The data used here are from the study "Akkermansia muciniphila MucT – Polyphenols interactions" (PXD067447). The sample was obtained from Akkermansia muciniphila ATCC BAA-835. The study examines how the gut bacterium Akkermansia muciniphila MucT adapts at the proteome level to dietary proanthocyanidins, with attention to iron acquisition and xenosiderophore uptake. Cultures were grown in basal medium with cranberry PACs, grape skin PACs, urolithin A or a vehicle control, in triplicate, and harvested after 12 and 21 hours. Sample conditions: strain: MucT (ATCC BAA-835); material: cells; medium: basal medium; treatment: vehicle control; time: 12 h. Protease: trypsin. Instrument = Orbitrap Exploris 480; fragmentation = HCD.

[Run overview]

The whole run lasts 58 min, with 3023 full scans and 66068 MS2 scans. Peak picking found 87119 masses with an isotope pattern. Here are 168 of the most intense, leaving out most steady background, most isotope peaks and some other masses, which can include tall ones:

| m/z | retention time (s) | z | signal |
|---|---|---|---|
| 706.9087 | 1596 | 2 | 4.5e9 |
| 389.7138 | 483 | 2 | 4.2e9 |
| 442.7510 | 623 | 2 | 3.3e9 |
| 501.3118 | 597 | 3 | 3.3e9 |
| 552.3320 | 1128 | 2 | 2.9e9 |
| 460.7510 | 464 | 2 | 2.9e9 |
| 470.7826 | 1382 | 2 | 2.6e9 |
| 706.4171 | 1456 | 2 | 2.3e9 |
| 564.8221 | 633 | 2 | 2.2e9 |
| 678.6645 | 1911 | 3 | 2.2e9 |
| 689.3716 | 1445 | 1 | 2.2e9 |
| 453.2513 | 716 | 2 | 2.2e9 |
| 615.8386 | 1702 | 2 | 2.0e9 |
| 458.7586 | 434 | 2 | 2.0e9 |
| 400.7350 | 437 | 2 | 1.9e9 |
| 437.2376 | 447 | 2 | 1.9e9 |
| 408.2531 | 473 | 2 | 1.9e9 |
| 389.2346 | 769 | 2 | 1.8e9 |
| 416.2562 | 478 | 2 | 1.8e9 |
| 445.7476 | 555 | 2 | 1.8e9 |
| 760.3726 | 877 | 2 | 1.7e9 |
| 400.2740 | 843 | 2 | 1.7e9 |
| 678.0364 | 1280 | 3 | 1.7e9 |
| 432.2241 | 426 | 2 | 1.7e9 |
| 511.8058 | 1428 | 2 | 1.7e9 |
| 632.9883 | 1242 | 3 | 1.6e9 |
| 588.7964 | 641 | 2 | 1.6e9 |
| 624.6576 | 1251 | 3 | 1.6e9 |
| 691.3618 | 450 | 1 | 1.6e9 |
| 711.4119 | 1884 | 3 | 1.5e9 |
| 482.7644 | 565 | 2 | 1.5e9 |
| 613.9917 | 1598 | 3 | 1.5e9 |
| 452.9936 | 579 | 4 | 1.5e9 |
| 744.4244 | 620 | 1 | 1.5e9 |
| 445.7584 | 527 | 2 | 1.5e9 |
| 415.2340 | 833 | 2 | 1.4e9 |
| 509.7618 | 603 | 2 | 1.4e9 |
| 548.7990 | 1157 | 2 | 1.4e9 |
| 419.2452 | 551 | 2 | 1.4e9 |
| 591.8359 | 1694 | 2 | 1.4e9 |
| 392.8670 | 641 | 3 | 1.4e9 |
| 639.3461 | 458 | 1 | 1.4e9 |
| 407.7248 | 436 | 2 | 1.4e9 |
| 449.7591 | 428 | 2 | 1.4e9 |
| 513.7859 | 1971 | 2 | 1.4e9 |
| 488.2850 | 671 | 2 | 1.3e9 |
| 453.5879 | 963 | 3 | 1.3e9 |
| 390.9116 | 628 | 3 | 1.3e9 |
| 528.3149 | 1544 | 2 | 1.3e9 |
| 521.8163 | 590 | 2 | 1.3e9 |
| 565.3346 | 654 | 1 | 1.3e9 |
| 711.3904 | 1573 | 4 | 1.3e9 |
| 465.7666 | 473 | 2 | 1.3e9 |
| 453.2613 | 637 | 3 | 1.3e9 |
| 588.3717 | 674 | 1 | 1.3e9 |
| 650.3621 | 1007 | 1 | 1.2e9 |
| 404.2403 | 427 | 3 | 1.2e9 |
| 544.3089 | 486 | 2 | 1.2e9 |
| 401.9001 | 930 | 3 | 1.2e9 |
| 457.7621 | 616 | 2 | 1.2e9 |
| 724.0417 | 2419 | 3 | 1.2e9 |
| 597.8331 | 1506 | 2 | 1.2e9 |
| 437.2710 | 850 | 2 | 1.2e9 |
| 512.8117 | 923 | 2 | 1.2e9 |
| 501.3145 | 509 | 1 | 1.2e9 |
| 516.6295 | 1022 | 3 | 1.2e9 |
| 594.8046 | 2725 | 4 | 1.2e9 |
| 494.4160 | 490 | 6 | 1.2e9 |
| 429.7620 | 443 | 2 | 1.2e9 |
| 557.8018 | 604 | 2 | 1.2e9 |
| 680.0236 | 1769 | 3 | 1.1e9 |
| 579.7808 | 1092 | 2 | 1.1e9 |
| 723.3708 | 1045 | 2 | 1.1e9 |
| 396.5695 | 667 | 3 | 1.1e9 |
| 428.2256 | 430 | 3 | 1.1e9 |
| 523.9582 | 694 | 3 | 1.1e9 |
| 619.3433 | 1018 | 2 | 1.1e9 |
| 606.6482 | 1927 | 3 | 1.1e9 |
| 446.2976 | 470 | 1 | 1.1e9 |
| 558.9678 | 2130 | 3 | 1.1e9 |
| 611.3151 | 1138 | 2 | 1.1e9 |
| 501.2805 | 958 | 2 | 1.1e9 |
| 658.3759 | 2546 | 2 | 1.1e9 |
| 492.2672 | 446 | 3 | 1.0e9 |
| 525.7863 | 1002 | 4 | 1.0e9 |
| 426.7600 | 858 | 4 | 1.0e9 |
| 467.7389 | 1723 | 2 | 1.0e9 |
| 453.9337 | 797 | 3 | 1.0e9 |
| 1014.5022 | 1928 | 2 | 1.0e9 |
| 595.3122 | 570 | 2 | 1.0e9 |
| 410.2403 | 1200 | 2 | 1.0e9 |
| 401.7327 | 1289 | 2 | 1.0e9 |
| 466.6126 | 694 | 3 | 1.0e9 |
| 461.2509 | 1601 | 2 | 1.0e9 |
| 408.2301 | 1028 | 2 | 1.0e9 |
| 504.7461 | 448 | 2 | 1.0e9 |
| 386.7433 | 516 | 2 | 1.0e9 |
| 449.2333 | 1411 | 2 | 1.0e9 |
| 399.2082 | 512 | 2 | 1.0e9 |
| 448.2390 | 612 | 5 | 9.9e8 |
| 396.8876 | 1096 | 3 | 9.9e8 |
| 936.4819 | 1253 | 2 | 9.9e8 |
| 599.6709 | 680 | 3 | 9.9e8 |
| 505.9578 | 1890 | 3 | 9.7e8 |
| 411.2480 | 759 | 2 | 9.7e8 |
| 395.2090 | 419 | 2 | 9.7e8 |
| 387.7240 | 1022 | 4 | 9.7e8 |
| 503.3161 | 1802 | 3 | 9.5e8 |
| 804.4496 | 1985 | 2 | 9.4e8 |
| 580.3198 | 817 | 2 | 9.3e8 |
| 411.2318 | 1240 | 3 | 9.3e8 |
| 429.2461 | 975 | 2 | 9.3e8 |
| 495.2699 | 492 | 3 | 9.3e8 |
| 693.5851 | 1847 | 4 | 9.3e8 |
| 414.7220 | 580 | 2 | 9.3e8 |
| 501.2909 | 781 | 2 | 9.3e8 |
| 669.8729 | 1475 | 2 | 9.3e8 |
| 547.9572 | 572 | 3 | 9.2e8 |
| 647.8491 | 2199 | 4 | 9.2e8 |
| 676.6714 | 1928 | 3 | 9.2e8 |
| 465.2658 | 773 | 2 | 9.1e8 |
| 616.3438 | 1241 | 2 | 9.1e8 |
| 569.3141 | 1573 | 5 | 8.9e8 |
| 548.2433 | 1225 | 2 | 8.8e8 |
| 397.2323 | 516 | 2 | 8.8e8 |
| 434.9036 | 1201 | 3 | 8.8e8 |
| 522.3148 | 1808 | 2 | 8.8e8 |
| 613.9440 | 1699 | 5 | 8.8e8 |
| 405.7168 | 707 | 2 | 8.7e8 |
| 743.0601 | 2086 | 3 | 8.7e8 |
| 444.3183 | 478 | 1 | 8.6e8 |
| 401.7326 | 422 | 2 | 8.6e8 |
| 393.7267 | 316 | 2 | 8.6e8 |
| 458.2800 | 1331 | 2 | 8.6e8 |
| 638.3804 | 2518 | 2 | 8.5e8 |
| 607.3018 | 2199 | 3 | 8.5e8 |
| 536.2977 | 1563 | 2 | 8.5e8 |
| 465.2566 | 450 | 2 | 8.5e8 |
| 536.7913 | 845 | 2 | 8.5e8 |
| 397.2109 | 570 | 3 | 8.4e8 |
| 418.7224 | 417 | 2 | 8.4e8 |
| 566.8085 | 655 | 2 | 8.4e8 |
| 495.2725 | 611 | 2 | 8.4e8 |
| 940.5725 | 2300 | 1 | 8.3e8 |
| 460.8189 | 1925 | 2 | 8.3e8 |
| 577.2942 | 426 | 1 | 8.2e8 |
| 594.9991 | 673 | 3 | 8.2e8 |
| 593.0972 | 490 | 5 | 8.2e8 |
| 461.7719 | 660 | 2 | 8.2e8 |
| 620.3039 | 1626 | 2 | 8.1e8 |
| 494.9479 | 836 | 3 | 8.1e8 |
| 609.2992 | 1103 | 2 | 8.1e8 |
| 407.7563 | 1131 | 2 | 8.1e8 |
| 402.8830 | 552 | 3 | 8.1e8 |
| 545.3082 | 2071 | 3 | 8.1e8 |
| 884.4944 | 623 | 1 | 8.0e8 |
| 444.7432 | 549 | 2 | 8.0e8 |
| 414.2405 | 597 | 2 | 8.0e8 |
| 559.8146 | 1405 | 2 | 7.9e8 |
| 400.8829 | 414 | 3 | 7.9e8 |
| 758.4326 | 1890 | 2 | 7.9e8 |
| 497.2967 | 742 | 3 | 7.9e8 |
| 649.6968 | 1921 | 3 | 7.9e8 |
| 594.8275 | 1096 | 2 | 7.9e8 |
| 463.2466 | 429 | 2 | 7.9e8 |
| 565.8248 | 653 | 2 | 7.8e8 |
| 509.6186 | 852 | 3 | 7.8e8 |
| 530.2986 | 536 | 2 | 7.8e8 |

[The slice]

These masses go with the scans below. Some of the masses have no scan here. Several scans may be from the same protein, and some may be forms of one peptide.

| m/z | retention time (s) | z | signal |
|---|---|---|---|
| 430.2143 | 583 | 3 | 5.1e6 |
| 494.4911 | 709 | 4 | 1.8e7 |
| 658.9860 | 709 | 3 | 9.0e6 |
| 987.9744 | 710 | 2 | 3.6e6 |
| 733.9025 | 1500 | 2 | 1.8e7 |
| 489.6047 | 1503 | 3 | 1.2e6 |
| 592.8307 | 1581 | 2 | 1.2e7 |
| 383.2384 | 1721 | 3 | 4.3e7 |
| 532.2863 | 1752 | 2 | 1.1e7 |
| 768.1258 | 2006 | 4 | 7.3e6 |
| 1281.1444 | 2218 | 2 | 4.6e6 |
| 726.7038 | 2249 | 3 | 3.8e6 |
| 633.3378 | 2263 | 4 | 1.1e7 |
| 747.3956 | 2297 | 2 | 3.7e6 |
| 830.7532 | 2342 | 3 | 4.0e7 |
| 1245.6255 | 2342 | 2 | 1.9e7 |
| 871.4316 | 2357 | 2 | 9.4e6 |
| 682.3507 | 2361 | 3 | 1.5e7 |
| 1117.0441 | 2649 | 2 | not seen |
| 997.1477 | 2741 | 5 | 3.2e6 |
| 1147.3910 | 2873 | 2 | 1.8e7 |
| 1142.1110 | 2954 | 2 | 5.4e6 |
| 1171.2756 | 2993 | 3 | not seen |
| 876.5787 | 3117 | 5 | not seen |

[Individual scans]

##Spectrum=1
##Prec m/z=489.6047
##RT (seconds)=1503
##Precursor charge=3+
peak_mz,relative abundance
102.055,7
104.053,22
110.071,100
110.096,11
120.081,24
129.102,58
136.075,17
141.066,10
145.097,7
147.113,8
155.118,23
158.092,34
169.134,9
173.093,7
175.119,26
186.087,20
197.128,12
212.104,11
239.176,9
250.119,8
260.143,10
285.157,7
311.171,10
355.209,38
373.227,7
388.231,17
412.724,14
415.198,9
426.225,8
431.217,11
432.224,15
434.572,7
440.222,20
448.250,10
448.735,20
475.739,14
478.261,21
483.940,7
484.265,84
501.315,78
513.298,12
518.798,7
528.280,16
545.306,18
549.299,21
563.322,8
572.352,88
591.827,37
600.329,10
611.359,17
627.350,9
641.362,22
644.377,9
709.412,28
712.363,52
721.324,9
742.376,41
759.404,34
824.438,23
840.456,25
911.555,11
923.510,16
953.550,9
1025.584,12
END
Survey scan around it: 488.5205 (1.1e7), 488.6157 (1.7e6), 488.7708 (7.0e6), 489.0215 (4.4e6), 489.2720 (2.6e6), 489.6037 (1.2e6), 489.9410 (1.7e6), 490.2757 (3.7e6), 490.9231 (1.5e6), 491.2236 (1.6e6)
Candidate peptides:
- NAVGTALKYTSSVR [near certain]
Annotation:
712.363  y6
591.827  y11^2
158.092  a2
175.119  y1
840.456  y7
641.362  y12^2
549.299  y5
186.087  b2
136.075  imm Y
448.250  y4
953.550  y8
627.350  b7
563.322  y10^2
285.157  b3

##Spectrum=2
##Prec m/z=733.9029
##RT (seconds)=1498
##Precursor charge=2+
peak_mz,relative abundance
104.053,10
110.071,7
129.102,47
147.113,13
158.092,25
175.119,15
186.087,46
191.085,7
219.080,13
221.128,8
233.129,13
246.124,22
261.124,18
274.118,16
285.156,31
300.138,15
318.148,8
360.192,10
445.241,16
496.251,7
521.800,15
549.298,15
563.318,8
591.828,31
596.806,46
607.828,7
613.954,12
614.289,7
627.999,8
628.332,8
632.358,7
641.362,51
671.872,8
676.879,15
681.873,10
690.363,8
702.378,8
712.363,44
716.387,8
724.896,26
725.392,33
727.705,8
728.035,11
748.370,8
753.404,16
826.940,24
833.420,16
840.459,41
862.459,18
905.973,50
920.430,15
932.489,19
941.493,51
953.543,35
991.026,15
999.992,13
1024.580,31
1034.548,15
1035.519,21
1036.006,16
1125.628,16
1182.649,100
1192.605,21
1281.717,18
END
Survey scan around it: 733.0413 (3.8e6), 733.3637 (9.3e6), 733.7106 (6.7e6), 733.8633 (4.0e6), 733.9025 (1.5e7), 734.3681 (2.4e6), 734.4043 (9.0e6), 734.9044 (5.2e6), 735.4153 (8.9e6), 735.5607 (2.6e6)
The same neutral mass as scan 1, in a different charge state and at about the same time. Recurring here: that scan's y1, y5, y6, y7, y8, y10^2, y11^2 and y12^2.
Candidate peptides:
- NAVGTALKYTSSVR [near certain]
Annotation:
1182.649  y11
641.362  y12^2
186.087  b2
712.363  y6
840.459  y7
953.543  y8
725.392  p-NH3^2
1024.580  y9
285.156  b3
591.828  y11^2
724.896  p-H2O^2
158.092  a2
1281.717  y12
1125.628  y10
549.298  y5
175.119  y1
676.879  y13^2
563.318  y10^2
496.251  b6-H2O
632.358  y12-H2O^2
Probable second peptide in the scan: SWPYVMKEPSNK/2 at m/z 733.36, with y1 147.113, b2 274.118, y4 445.241, y6 702.378, y7 833.420, y8 932.489, y10 1192.605

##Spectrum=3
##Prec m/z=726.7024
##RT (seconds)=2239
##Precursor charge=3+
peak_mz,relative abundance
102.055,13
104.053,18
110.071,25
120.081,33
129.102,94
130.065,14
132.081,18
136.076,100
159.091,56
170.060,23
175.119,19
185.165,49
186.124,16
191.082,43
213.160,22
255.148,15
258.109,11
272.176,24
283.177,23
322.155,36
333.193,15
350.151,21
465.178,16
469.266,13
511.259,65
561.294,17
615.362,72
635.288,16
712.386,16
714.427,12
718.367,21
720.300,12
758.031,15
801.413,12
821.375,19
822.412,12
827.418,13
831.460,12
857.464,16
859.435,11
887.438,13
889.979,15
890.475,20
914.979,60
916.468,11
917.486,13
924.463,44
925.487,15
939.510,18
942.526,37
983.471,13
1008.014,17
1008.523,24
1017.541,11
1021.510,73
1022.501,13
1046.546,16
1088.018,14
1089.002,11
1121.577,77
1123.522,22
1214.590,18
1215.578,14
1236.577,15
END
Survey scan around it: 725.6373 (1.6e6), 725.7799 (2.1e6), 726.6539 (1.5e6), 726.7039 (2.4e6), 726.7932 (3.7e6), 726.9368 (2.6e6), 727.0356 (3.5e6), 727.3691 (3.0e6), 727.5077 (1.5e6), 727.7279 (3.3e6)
Candidate peptides:
- YWDIEMREIPMVPGKWK [very likely]
Annotation:
136.076  imm Y
129.102  y1-H2O
615.362  y5
914.979  y15^2
159.091  imm W
942.526  y8
322.155  a2
1008.523  y16^2 iso1
283.177  int(PGK)
350.151  b2
104.053  imm M
1008.014  y16^2
857.464  y14^2
465.178  b3
333.193  y2
1236.577  b9
102.055  imm E
714.427  y6

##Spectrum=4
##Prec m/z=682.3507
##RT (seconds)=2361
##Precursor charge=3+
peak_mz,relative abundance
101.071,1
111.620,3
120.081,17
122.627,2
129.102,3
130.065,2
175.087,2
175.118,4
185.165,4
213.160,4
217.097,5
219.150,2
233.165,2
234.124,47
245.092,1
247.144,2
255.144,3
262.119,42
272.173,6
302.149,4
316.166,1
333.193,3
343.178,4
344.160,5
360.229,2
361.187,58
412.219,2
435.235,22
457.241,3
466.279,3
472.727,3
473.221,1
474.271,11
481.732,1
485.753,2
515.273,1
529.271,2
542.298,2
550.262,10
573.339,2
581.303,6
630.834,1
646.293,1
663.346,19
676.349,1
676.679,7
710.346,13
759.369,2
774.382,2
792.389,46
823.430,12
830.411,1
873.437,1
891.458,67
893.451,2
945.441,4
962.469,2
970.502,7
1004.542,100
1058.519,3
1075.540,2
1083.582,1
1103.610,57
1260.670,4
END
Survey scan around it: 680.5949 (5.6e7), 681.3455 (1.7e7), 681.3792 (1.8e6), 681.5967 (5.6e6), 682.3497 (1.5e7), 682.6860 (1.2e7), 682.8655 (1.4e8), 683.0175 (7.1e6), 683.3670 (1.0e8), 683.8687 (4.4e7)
Candidate peptides:
- QGFSKDLADLFLEDYKR [very likely]
Annotation:
120.081  imm F
710.346  y5
823.430  y6
970.502  y7
676.679  p-NH3^3
581.303  y4
175.118  y1
466.279  y3
472.727  b9-H2O^2
1058.519  b10-NH3
412.219  y6^2
485.753  y7^2
1075.540  b10
759.369  b7-NH3
529.271  b10-H2O^2
542.298  y8^2
101.071  a1
830.411  b8-NH3
1083.582  y8
481.732  b9^2
676.349  p-H2O^3
473.221  b9-NH3^2
Probable second peptide in the scan: NFVLVELDYPR/2 at m/z 682.86, with b2 262.119, y2 272.173, b3 361.187, y3 435.235, b4 474.271, y4 550.262, b5 573.339, y5 663.346, y6 792.389, y7 891.458, y8 1004.542, y9 1103.610

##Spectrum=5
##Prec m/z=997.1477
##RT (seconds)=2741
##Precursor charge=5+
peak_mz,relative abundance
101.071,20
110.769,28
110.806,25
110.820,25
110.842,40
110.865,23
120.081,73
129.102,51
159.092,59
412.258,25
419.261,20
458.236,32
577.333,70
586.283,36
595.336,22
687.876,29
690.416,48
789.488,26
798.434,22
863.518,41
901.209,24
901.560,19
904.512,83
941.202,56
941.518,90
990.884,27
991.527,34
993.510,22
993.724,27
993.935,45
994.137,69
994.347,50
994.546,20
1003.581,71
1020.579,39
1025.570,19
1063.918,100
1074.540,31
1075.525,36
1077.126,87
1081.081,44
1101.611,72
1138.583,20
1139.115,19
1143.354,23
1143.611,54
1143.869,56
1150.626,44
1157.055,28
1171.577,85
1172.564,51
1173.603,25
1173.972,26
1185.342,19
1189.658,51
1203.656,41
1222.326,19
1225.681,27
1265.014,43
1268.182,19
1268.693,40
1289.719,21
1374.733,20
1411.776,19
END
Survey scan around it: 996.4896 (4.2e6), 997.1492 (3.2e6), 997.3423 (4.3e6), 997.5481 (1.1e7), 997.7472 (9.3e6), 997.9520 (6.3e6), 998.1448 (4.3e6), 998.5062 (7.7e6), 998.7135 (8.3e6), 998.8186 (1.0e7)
Candidate peptides: no confident match

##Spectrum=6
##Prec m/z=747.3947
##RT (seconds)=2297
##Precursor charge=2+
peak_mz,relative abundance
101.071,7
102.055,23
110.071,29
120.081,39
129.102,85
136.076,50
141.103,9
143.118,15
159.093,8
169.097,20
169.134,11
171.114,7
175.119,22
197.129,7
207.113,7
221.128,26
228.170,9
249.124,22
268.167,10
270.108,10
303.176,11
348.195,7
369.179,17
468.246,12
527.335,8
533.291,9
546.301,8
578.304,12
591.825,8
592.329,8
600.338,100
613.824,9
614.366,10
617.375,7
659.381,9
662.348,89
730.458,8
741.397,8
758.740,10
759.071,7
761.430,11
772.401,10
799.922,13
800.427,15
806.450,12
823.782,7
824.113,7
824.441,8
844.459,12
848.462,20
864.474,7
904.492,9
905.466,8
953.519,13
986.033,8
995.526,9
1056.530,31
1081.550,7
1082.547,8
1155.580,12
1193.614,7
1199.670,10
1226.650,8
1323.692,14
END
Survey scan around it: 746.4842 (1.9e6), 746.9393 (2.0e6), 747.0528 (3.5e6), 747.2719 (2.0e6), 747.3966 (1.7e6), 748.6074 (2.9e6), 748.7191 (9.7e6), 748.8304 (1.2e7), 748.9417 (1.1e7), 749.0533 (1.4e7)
Candidate peptides:
- GIPAVCFFIKDGAR [very likely]
Annotation:
662.348  y12^2
120.081  imm F
1056.530  y9
175.119  y1
143.118  a2
1323.692  y12
953.519  y8
1155.580  y10
806.450  y7
578.304  y10^2
303.176  y3
268.167  b3
659.381  y6
613.824  y11^2
546.301  y5
1226.650  y11
171.114  b2
Probable second peptide in the scan: YGVKGLYNGEYFSFSPAALR/3 at m/z 747.05, with y5 527.335, y6 614.366, y7 761.430, y8 848.462, y9 995.526

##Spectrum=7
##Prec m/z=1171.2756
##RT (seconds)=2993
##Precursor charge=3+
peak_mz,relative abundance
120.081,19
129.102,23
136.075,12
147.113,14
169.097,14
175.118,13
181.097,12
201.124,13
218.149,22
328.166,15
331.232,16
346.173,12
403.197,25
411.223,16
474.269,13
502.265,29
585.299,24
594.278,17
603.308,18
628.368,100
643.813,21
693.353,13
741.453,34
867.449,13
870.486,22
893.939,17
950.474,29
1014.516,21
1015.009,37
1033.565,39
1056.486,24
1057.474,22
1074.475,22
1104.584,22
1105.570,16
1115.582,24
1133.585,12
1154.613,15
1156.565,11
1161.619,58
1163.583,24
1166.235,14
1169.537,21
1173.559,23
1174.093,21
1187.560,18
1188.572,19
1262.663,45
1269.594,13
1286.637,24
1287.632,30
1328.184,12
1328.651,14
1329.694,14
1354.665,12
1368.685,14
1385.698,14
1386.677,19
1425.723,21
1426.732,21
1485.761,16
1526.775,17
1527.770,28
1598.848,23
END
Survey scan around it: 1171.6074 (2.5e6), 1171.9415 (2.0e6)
Candidate peptides:
- MLEQIDENTIVVVPTFGVTYTGAYELPAEIAK [near certain]
Annotation:
628.368  y6
1161.619  y11
1262.663  y12
1033.565  y9
1015.009  y19^2 iso1
741.453  y7
1287.632  b11 iso1
502.265  int(PTFGV)
1527.770  y14 iso1
403.197  int(PTFG)
1286.637  b11
1056.486  b9-H2O
129.102  y1-H2O
218.149  y2
870.486  y8
1104.584  y10
1074.475  b9
1169.537  b10-H2O
1426.732  y13 iso1
1014.516  y19^2
1425.723  y13
1188.572  b10 iso1
120.081  imm F
1187.560  b10
1526.775  y14
411.223  int(ELPA)
331.232  y3
1154.613  y22-NH3^2
1385.698  b12
169.097  int(PA)
1368.685  b12-NH3
147.113  y1
1269.594  b11-NH3
201.124  y2-NH3
346.173  a3
136.075  imm Y

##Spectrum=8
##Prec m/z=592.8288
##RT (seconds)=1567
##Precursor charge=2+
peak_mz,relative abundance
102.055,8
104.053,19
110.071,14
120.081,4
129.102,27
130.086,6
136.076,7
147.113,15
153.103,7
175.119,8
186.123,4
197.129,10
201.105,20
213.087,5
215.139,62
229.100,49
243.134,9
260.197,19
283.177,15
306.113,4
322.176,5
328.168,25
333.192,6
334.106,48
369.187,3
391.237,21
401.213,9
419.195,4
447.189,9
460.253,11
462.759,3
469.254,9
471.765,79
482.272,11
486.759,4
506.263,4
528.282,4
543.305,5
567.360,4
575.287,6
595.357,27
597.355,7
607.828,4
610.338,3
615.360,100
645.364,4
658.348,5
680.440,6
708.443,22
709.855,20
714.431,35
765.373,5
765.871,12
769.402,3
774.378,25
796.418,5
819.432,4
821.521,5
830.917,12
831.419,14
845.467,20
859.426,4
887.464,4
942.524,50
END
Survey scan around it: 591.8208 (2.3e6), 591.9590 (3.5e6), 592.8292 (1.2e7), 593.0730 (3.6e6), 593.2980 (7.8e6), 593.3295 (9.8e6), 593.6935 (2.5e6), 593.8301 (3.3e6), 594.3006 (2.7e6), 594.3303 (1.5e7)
Compared with scan 3, this peptide measures about 993.44 Da lighter. Shared peaks include that scan's y2, y5, y6 and y8. Moved by the same mass: that scan's b9 to 243.134 (b2 here).
Candidate peptides:
- EIPMVPGKWK [near certain]
Annotation:
615.360  y5
471.765  y8^2
215.139  a2
942.524  y8
229.100  int(PM)
714.431  y6
129.102  y1-H2O
328.168  int(PMV)
845.467  y7
201.105  int(PM-CO)
104.053  imm M
147.113  y1
283.177  int(PGK)
197.129  int(VP)
243.134  b2
469.254  int(PGKW)
102.055  a1
130.086  y1-NH3
333.192  y2
322.176  b3-H2O
186.123  int(GK)
610.338  int(PMVPGK)

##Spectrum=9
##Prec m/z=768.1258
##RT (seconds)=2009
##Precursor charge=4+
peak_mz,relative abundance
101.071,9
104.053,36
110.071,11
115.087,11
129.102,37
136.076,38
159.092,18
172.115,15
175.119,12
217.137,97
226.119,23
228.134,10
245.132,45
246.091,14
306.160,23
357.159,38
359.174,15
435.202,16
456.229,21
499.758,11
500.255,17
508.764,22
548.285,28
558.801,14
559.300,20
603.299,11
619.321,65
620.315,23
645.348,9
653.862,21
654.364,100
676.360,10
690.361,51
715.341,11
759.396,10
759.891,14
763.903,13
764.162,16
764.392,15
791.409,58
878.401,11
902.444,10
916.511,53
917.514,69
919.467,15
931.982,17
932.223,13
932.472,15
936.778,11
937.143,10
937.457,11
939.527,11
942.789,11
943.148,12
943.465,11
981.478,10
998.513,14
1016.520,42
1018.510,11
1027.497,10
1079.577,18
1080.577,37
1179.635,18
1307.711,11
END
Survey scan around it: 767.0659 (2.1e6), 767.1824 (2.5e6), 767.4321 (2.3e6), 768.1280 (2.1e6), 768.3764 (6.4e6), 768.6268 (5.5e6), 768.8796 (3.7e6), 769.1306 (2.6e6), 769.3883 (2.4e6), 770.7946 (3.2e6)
Candidate peptides:
- MLMNLSINKNMIDKDEYPQTAAIEMR [toss-up]
- MLMNISINKNMIDKDEYPQTAAIEMR [toss-up]
Annotation (best match):
217.137  a2
619.321  y5
791.409  y7
690.361  y6
245.132  b2
1016.520  y9
136.076  imm Y
104.053  imm M
548.285  y4
306.160  y2
226.119  int(PQ)
508.764  y9^2
500.255  y9-NH3^2
435.202  y3
359.174  int(LMN)
919.467  y8
246.091  int(MN)
998.513  y9-H2O
175.119  y1
499.758  y9-H2O^2
603.299  b5
228.134  int(NL)
902.444  y8-NH3
1027.497  b17^2
101.071  imm Q

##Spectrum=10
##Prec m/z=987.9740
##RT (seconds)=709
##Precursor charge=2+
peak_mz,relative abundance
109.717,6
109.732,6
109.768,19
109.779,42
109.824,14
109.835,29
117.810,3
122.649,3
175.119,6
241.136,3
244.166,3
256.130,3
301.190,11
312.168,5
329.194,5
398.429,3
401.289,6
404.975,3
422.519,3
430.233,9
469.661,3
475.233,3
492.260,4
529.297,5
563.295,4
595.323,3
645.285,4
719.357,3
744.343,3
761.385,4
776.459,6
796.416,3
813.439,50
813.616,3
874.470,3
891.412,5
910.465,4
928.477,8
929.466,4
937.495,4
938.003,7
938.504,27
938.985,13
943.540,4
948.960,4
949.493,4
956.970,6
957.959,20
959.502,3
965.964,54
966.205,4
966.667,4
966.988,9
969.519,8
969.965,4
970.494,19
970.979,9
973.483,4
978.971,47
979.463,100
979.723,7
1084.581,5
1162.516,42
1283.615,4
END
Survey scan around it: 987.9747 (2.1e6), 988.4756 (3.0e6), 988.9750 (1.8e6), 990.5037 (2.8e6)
Candidate peptides:
- TTAYTHSERDHLAYGPR [near certain]
Annotation:
979.463  p-NH3^2
813.439  y7
978.971  p-H2O^2
1162.516  b10
928.477  y8
175.119  y1
1084.581  y9
329.194  y3
312.168  y3-NH3
563.295  y5
1283.615  y11-NH3
910.465  y8-H2O
492.260  y4
796.416  y7-NH3
719.357  y12^2
744.343  b7-H2O
475.233  y4-NH3
256.130  b3-H2O

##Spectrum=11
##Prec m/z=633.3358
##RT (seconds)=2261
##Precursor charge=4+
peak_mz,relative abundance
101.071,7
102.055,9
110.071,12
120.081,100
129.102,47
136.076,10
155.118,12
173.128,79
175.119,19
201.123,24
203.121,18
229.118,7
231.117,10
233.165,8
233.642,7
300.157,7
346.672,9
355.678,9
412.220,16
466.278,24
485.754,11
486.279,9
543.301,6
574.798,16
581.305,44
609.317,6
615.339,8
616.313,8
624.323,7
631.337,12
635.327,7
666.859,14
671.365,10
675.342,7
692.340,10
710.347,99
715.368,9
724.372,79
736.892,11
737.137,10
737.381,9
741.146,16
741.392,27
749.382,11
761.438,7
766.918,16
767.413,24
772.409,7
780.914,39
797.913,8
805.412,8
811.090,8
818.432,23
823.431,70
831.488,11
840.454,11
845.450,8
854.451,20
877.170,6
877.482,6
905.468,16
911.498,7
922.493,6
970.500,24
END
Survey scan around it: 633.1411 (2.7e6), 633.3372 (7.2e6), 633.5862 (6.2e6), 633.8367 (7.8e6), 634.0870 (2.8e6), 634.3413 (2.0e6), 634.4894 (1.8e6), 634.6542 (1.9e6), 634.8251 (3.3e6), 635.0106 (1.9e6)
Compared with scan 4, this peptide measures about 485.28 Da heavier. Recurring here: that scan's y1, y3, y4, y5, y6, y6^2, y7 and y7^2. Moved by the same mass, divided by the ion's charge: that scan's b9^2 to 724.372 (b13^2 here).
Candidate peptides:
- VMVRQGFSKDLADLFLEDYKR [near certain]
Annotation:
120.081  imm F
710.347  y5
724.372  b13^2
823.431  y6
581.305  y4
780.914  b14^2
466.278  y3
767.413  y19^3
970.500  y7
201.123  int(DL-CO)
818.432  b7
854.451  b15^2
175.119  y1
203.121  a2
412.220  y6^2
905.468  b8
574.798  b10^2
666.859  b12^2
631.337  b11^2
749.382  y12^2
485.754  y7^2
692.340  y5-H2O
136.076  imm Y
231.117  b2
671.365  b6
715.368  b13-H2O^2
355.678  y5^2
102.055  imm E
346.672  y5-H2O^2
811.090  y20^3
845.450  b15-H2O^2
772.409  b14-NH3^2
101.071  imm Q
233.642  y3^2
300.157  int(DLA)
229.118  int(DL)
635.327  y10^2

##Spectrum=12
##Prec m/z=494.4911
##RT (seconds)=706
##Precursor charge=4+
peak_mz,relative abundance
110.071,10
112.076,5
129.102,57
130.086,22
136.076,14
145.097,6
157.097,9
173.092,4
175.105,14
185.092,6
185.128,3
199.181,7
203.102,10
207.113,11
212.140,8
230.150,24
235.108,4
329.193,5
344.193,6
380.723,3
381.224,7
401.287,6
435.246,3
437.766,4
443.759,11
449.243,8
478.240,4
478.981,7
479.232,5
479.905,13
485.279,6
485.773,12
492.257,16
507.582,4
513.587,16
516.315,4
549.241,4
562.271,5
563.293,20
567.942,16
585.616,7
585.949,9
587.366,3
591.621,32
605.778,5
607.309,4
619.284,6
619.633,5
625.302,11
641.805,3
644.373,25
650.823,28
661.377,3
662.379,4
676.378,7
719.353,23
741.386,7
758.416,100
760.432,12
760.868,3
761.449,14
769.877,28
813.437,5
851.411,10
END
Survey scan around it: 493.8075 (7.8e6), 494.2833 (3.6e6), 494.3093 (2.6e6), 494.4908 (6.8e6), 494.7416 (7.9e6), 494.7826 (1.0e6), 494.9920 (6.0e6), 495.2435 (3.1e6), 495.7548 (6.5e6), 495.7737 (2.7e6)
The same neutral mass as scan 10, in a different charge state and at about the same time. Recurring here: that scan's y3, y4, y5, y7 and y12^2.
Candidate peptides:
- TTAYTHSERDHLAYGPR [near certain]
Annotation:
591.621  y15^3
650.823  y11^2
769.877  y13^2
719.353  y12^2
563.293  y5
513.587  y13^3
567.942  y14^3
492.257  y4
175.105  a2
136.076  imm Y
479.905  y12^3
625.302  y16^3
851.411  y14^2
110.071  imm H
203.102  b2
676.378  y6
185.092  b2-H2O
813.437  y7
329.193  y3
607.309  y10^2
760.868  y13-H2O^2

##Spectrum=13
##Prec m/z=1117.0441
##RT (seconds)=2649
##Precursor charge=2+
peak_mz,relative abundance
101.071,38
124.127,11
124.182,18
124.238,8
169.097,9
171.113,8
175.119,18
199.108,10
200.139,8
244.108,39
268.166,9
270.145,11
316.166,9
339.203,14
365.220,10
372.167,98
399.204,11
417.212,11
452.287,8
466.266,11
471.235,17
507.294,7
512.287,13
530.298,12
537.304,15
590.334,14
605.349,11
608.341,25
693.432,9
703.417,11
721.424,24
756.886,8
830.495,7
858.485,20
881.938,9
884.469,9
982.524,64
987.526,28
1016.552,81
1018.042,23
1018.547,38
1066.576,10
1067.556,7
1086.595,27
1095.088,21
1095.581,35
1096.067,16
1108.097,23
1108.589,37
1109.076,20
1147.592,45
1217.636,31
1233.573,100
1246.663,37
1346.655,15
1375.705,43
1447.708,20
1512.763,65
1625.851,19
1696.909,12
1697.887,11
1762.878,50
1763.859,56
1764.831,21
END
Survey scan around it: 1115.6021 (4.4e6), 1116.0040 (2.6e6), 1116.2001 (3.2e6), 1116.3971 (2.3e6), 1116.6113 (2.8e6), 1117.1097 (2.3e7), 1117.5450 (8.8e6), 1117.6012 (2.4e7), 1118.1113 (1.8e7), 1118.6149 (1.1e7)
Candidate peptides:
- GWQVPAFTLPANCQDTVVMR [very likely]
Annotation:
1233.573  y11
372.167  b3
982.524  b9-H2O
1762.878  y16
244.108  b2
101.071  imm Q
1447.708  y13
175.119  y1
471.235  b4
1346.655  y12
530.298  int(PAFTL)
605.349  y5
417.212  int(PAFT)
316.166  int(PAF)
881.938  y16^2
268.166  int(VPA)
Probable second peptide in the scan: TPAPVAALHEVMPAAFNELVR/2 at m/z 1117.10, with b2 199.108, b3 270.145, b5 466.266, b6 537.304, b7 608.341, b8 721.424, b9 858.485, b10 987.526, y9 1016.552, b11 1086.595, y10 1147.592, b12 1217.636, y11 1246.663, y12 1375.705, y13 1512.763, y14 1625.851

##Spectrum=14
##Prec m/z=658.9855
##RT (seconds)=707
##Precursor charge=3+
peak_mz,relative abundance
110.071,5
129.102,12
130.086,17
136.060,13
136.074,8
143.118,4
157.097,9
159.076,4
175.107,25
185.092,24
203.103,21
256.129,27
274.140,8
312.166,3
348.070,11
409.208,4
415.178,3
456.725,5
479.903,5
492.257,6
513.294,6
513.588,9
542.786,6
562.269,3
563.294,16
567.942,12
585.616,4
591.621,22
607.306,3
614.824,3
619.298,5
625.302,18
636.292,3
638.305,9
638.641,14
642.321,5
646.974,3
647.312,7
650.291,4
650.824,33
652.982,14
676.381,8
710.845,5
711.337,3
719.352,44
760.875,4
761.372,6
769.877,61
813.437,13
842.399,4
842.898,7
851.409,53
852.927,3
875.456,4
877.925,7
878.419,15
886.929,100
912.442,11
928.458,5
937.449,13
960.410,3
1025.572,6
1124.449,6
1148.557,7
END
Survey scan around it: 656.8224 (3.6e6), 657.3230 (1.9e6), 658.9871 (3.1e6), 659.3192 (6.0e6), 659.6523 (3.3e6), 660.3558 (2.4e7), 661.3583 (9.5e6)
The same neutral mass as scan 12, in a different charge state and at about the same time. The peaks in common include that scan's y10^2, y11^2, y12^2, y13^2, y14^2, y14^3, y15^3 and y16^3.
Candidate peptides:
- TTAYTHSERDHLAYGPR [near certain]
Annotation:
886.929  y15^2
769.877  y13^2
851.409  y14^2
719.352  y12^2
650.824  y11^2
256.129  b3-H2O
175.107  a2
185.092  b2-H2O
591.621  y15^3
203.103  b2
625.302  y16^3
563.294  y5
878.419  y15-NH3^2
652.982  p-H2O^3
937.449  y16^2
813.437  y7
567.942  y14^3
676.381  y6
274.140  b3
136.074  imm Y
842.898  y14-NH3^2
877.925  y15-H2O^2
761.372  y13-H2O^2 iso1
492.257  y4
542.786  y9^2
110.071  imm H
928.458  y8
710.845  y12-NH3^2
650.291  b11^2
760.875  y13-H2O^2
842.399  y14-H2O^2
312.166  y3-NH3
607.306  y10^2

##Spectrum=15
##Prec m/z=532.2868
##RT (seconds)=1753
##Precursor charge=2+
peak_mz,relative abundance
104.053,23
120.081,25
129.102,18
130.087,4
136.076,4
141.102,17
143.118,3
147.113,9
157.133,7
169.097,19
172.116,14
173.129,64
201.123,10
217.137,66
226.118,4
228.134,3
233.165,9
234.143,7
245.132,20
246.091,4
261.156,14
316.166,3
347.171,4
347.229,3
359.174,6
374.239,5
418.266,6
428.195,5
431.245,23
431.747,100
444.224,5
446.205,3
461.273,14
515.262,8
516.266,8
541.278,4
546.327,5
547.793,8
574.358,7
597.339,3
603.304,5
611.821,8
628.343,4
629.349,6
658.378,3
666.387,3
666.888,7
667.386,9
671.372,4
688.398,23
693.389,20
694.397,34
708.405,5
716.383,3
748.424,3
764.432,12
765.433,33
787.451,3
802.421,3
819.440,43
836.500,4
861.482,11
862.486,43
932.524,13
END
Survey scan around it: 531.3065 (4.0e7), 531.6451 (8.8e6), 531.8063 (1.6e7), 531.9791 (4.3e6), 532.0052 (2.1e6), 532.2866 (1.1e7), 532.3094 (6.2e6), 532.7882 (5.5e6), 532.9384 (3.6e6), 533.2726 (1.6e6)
Candidate peptides:
- MLMNLSINK [toss-up]
- MLMNISINK [toss-up]
Annotation (best match):
217.137  a2
819.440  y7
688.398  y6
104.053  imm M
245.132  b2
129.102  y1-H2O
461.273  y4
261.156  y2
932.524  y8
147.113  y1
574.358  y5
359.174  int(LMN)
603.304  b5
374.239  y3
671.372  y6-NH3
130.087  y1-NH3
446.205  int(MNLS)
802.421  y7-NH3
Probable second peptide in the scan: SIPAFQALSK/2 at m/z 531.30, with b2 201.123, y2 234.143, y3 347.229, y4 418.266, y5 546.327, y6 693.389, y7 764.432, y8 861.482

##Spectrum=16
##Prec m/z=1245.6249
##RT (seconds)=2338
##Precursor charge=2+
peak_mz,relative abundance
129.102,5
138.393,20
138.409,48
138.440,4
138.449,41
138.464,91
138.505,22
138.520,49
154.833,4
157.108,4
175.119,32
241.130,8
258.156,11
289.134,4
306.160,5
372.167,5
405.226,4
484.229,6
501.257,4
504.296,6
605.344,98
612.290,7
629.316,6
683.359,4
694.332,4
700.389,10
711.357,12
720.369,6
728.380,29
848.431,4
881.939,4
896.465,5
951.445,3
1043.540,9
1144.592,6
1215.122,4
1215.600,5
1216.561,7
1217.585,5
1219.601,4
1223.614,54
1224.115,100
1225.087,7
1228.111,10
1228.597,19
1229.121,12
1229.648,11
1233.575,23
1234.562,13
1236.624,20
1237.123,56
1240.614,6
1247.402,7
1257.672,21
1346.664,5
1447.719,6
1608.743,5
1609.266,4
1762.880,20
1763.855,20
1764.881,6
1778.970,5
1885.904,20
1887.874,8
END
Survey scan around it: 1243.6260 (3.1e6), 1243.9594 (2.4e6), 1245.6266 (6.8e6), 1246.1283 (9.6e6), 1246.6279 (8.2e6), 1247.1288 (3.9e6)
Relative to scan 13, the neutral mass is about 257.16 Da heavier. Shared peaks include that scan's y1, y5, y11, y12, y13, y16 and y16^2. Shifted by that mass: that scan's b2 to 501.257 (b4 here), b3 to 629.316 (b5 here), b4 to 728.380 (b6 here).
Candidate peptides:
- TRGWQVPAFTLPANCQDTVVMR [near certain]
Annotation:
605.344  y5
1237.123  p-NH3^2
175.119  y1
728.380  b6
1233.575  y11
1257.672  b11
1236.624  p-H2O^2
1885.904  b17
1762.880  y16
711.357  b6-NH3
258.156  b2
700.389  a6
1043.540  b9
241.130  b2-NH3
612.290  b5-NH3
1216.561  y11-NH3
1144.592  b10
629.316  b5
720.369  y6
1447.719  y13
484.229  b4-NH3
504.296  y4
1346.664  y12
306.160  y2
372.167  int(GWQ)
896.465  b8
289.134  y2-NH3
501.257  b4
848.431  y7
405.226  y3
157.108  y1-H2O
881.939  y16^2
951.445  y8

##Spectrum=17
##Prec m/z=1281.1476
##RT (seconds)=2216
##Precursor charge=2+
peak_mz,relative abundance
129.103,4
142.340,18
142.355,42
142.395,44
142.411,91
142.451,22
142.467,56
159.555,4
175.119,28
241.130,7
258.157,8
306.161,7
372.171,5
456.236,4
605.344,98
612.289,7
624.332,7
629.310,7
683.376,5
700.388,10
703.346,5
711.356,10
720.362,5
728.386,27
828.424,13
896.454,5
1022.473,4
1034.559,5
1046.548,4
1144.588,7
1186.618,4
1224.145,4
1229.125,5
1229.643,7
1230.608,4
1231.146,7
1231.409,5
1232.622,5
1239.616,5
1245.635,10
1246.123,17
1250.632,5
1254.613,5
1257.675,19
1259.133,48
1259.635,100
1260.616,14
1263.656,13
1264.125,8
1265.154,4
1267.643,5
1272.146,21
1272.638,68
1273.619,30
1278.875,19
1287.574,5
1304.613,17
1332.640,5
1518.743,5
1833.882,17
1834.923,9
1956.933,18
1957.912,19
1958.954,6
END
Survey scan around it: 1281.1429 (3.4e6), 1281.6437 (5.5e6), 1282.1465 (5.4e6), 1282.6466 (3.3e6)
Against scan 16, this peptide measures about 71.05 Da heavier. The peaks in common include that scan's b5, b6, b10, b11, y1, y2, y5 and y6. Moved by the same mass: that scan's b17 to 1956.933, y8 to 1022.473, y11 to 1304.613, y13 to 1518.743.
Candidate peptides:
- TRGWQVPAFTLPANC[Propionamide]QDTVVMR [likely]
Annotation:
605.344  y5
1272.638  p-NH3^2
175.119  y1
728.386  b6
1272.146  p-H2O^2
1257.675  b11
1956.933  b17
1304.613  y11
1833.882  y16
700.388  a6
711.356  b6-NH3
258.157  b2
241.130  b2-NH3
612.289  b5-NH3
306.161  y2
1144.588  b10
629.310  b5
720.362  y6
703.346  y6-NH3
1518.743  y13
1287.574  y11-NH3
1022.473  y8
1230.608  y21^2

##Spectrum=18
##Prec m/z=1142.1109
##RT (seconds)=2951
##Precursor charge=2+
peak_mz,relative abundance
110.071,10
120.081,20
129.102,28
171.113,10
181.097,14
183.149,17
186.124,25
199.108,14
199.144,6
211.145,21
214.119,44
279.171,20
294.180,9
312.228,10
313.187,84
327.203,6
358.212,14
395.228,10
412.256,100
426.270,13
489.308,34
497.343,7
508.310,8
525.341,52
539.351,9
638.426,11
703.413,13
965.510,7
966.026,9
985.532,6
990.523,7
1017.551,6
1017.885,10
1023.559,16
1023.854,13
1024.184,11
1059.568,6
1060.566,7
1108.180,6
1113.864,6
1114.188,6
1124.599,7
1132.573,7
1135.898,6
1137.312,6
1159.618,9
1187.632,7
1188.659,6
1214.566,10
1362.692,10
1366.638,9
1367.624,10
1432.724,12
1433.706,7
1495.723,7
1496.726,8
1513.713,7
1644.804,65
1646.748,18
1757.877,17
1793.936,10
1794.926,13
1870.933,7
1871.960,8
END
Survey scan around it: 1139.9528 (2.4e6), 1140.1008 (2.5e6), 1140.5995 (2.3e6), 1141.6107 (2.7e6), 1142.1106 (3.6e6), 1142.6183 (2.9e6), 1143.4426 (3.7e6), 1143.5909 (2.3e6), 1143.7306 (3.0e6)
Candidate peptides: no confident match
Seems to contain ions of: NVVVILPDSADRYYSTPLFI/2 at m/z 1141.61, with b2 214.119, y2 279.171, b3 313.187, b4 412.256, y4 489.308, b5 525.341, b6 638.426, y9 1159.618, y15 1757.877

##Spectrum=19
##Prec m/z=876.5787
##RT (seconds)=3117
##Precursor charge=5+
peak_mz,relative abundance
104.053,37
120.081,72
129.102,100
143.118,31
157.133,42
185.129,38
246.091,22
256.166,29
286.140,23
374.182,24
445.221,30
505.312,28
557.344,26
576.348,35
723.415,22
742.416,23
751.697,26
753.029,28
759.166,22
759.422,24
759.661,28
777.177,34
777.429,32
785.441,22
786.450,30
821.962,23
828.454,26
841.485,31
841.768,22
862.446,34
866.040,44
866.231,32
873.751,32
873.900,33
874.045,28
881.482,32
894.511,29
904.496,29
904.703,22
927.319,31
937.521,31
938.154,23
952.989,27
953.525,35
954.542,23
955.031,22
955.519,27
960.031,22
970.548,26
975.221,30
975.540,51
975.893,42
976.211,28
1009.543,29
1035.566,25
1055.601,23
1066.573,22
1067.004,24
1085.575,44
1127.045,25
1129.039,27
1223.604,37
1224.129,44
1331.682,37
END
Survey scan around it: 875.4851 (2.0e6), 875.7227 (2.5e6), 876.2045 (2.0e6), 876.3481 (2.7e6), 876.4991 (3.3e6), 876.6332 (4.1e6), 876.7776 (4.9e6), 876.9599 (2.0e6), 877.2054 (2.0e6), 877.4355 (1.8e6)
Candidate peptides: none found

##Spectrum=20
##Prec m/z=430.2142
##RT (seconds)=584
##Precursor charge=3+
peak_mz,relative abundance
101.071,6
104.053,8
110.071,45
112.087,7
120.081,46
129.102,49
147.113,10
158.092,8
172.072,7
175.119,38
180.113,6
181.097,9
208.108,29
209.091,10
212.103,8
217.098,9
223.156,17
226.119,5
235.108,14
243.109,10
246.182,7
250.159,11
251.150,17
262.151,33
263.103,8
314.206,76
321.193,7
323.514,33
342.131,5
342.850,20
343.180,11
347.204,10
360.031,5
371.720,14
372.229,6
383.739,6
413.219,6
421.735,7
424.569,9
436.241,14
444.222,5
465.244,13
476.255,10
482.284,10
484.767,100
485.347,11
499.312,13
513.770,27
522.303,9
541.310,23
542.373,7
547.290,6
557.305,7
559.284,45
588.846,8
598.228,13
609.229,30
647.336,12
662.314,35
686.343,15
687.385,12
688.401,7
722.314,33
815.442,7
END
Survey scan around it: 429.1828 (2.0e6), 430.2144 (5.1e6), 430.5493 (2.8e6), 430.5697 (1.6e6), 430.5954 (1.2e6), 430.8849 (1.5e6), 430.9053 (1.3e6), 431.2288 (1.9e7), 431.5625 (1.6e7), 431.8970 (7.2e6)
Candidate peptides:
- FDPNQKPDTAR [near certain]
Annotation:
120.081  imm F
559.284  y5
175.119  y1
513.770  y9^2
342.850  y9^3
235.108  a2
465.244  y8^2
687.385  y6
347.204  y3
263.103  b2
158.092  y1-NH3
815.442  y7
112.087  imm R-NH3
101.071  imm Q
444.222  y4-H2O

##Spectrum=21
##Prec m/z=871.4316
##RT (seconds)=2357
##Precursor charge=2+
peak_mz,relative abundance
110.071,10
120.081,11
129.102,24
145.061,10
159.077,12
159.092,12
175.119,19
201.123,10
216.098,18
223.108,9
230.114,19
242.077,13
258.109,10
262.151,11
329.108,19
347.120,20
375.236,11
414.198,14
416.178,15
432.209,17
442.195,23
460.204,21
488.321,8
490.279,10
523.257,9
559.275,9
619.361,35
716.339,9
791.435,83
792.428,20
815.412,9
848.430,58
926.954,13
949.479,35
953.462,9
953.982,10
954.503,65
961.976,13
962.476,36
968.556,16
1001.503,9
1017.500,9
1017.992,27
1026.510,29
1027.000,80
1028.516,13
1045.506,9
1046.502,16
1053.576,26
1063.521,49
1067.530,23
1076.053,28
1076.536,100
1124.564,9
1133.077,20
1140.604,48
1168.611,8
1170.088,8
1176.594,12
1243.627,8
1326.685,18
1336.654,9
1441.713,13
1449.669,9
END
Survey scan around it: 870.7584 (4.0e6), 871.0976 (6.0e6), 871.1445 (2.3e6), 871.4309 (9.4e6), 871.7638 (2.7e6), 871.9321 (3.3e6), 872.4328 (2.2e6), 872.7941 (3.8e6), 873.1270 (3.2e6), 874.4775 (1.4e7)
Candidate peptides:
- SAAADWSVYPLGTTFR [near certain]
Annotation:
791.435  y7
954.503  y8
1140.604  y10
1053.576  y9
175.119  y1
230.114  b3
1326.685  y11
416.178  b5
1441.713  y12
159.077  b2
159.092  imm W
120.081  imm F
258.109  int(AAD)
Probable second peptide in the scan: GSDSLVEALRMDSSVNTGGDMLLSR/3 at m/z 870.76, with b2 145.061, y2 262.151, b4 347.120, y3 375.236, b5 460.204, y4 488.321, b6 559.275, y5 619.361, y8 848.430, y9 949.479, y10 1063.521, y13 1336.654

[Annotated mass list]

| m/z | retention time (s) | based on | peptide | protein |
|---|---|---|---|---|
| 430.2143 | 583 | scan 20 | FDPNQKPDTAR | Glutamate decarboxylase (B2UN99) |
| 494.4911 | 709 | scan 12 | TTAYTHSERDHLAYGPR | 3D domain protein (B2UP18) |
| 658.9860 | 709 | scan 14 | TTAYTHSERDHLAYGPR | 3D domain protein (B2UP18) |
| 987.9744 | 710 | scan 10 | TTAYTHSERDHLAYGPR | 3D domain protein (B2UP18) |
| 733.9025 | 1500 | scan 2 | NAVGTALKYTSSVR | 3D domain protein (B2UP18) |
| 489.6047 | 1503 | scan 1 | NAVGTALKYTSSVR | 3D domain protein (B2UP18) |
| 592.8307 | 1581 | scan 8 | EIPMVPGKWK | Glutamate decarboxylase (B2UN99) |
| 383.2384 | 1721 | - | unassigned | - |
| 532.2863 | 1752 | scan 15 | MLMNLSINK (I or L uncertain) | Glutamate decarboxylase (B2UN99) |
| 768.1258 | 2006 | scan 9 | MLMNLSINKNMIDKDEYPQTAAIEMR (I or L uncertain) | Glutamate decarboxylase (B2UN99) |
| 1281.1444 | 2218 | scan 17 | TRGWQVPAFTLPANC[Propionamide]QDTVVMR (uncertain) | Glutamate decarboxylase (B2UN99), if the peptide is right |
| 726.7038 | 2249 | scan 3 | YWDIEMREIPMVPGKWK | Glutamate decarboxylase (B2UN99) |
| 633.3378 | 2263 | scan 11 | VMVRQGFSKDLADLFLEDYKR | Glutamate decarboxylase (B2UN99) |
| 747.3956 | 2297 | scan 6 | GIPAVCFFIKDGAR | Glutamate decarboxylase (B2UN99) |
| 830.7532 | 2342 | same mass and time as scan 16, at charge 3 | TRGWQVPAFTLPANCQDTVVMR | Glutamate decarboxylase (B2UN99) |
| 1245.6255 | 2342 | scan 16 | TRGWQVPAFTLPANCQDTVVMR | Glutamate decarboxylase (B2UN99) |
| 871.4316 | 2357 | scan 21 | SAAADWSVYPLGTTFR | 3D domain protein (B2UP18) |
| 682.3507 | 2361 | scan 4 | QGFSKDLADLFLEDYKR | Glutamate decarboxylase (B2UN99) |
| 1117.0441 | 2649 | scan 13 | GWQVPAFTLPANCQDTVVMR | Glutamate decarboxylase (B2UN99) |
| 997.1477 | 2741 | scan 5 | unassigned | - |
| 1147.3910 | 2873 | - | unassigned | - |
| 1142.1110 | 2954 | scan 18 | unassigned | - |
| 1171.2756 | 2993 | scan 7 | MLEQIDENTIVVVPTFGVTYTGAYELPAEIAK | Glutamate decarboxylase (B2UN99) |
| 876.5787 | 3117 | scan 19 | unassigned | - |

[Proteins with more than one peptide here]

- Scans 1, 2, 10, 12, 14 and 21: 3 peptides of 3D domain protein (Amuc_0550, B2UP18). These scans cover residues 90-136 of its 223 residues.
- Scans 3, 4, 6, 7, 8, 9, 11, 13, 15, 16 and 20: 11 peptides of Glutamate decarboxylase (Amuc_0372, B2UN99). These scans cover residues 2-12, 74-99, 170-186, 192-223, 372-385 and 399-441 of its 466 residues. Scan 17 may belong here too.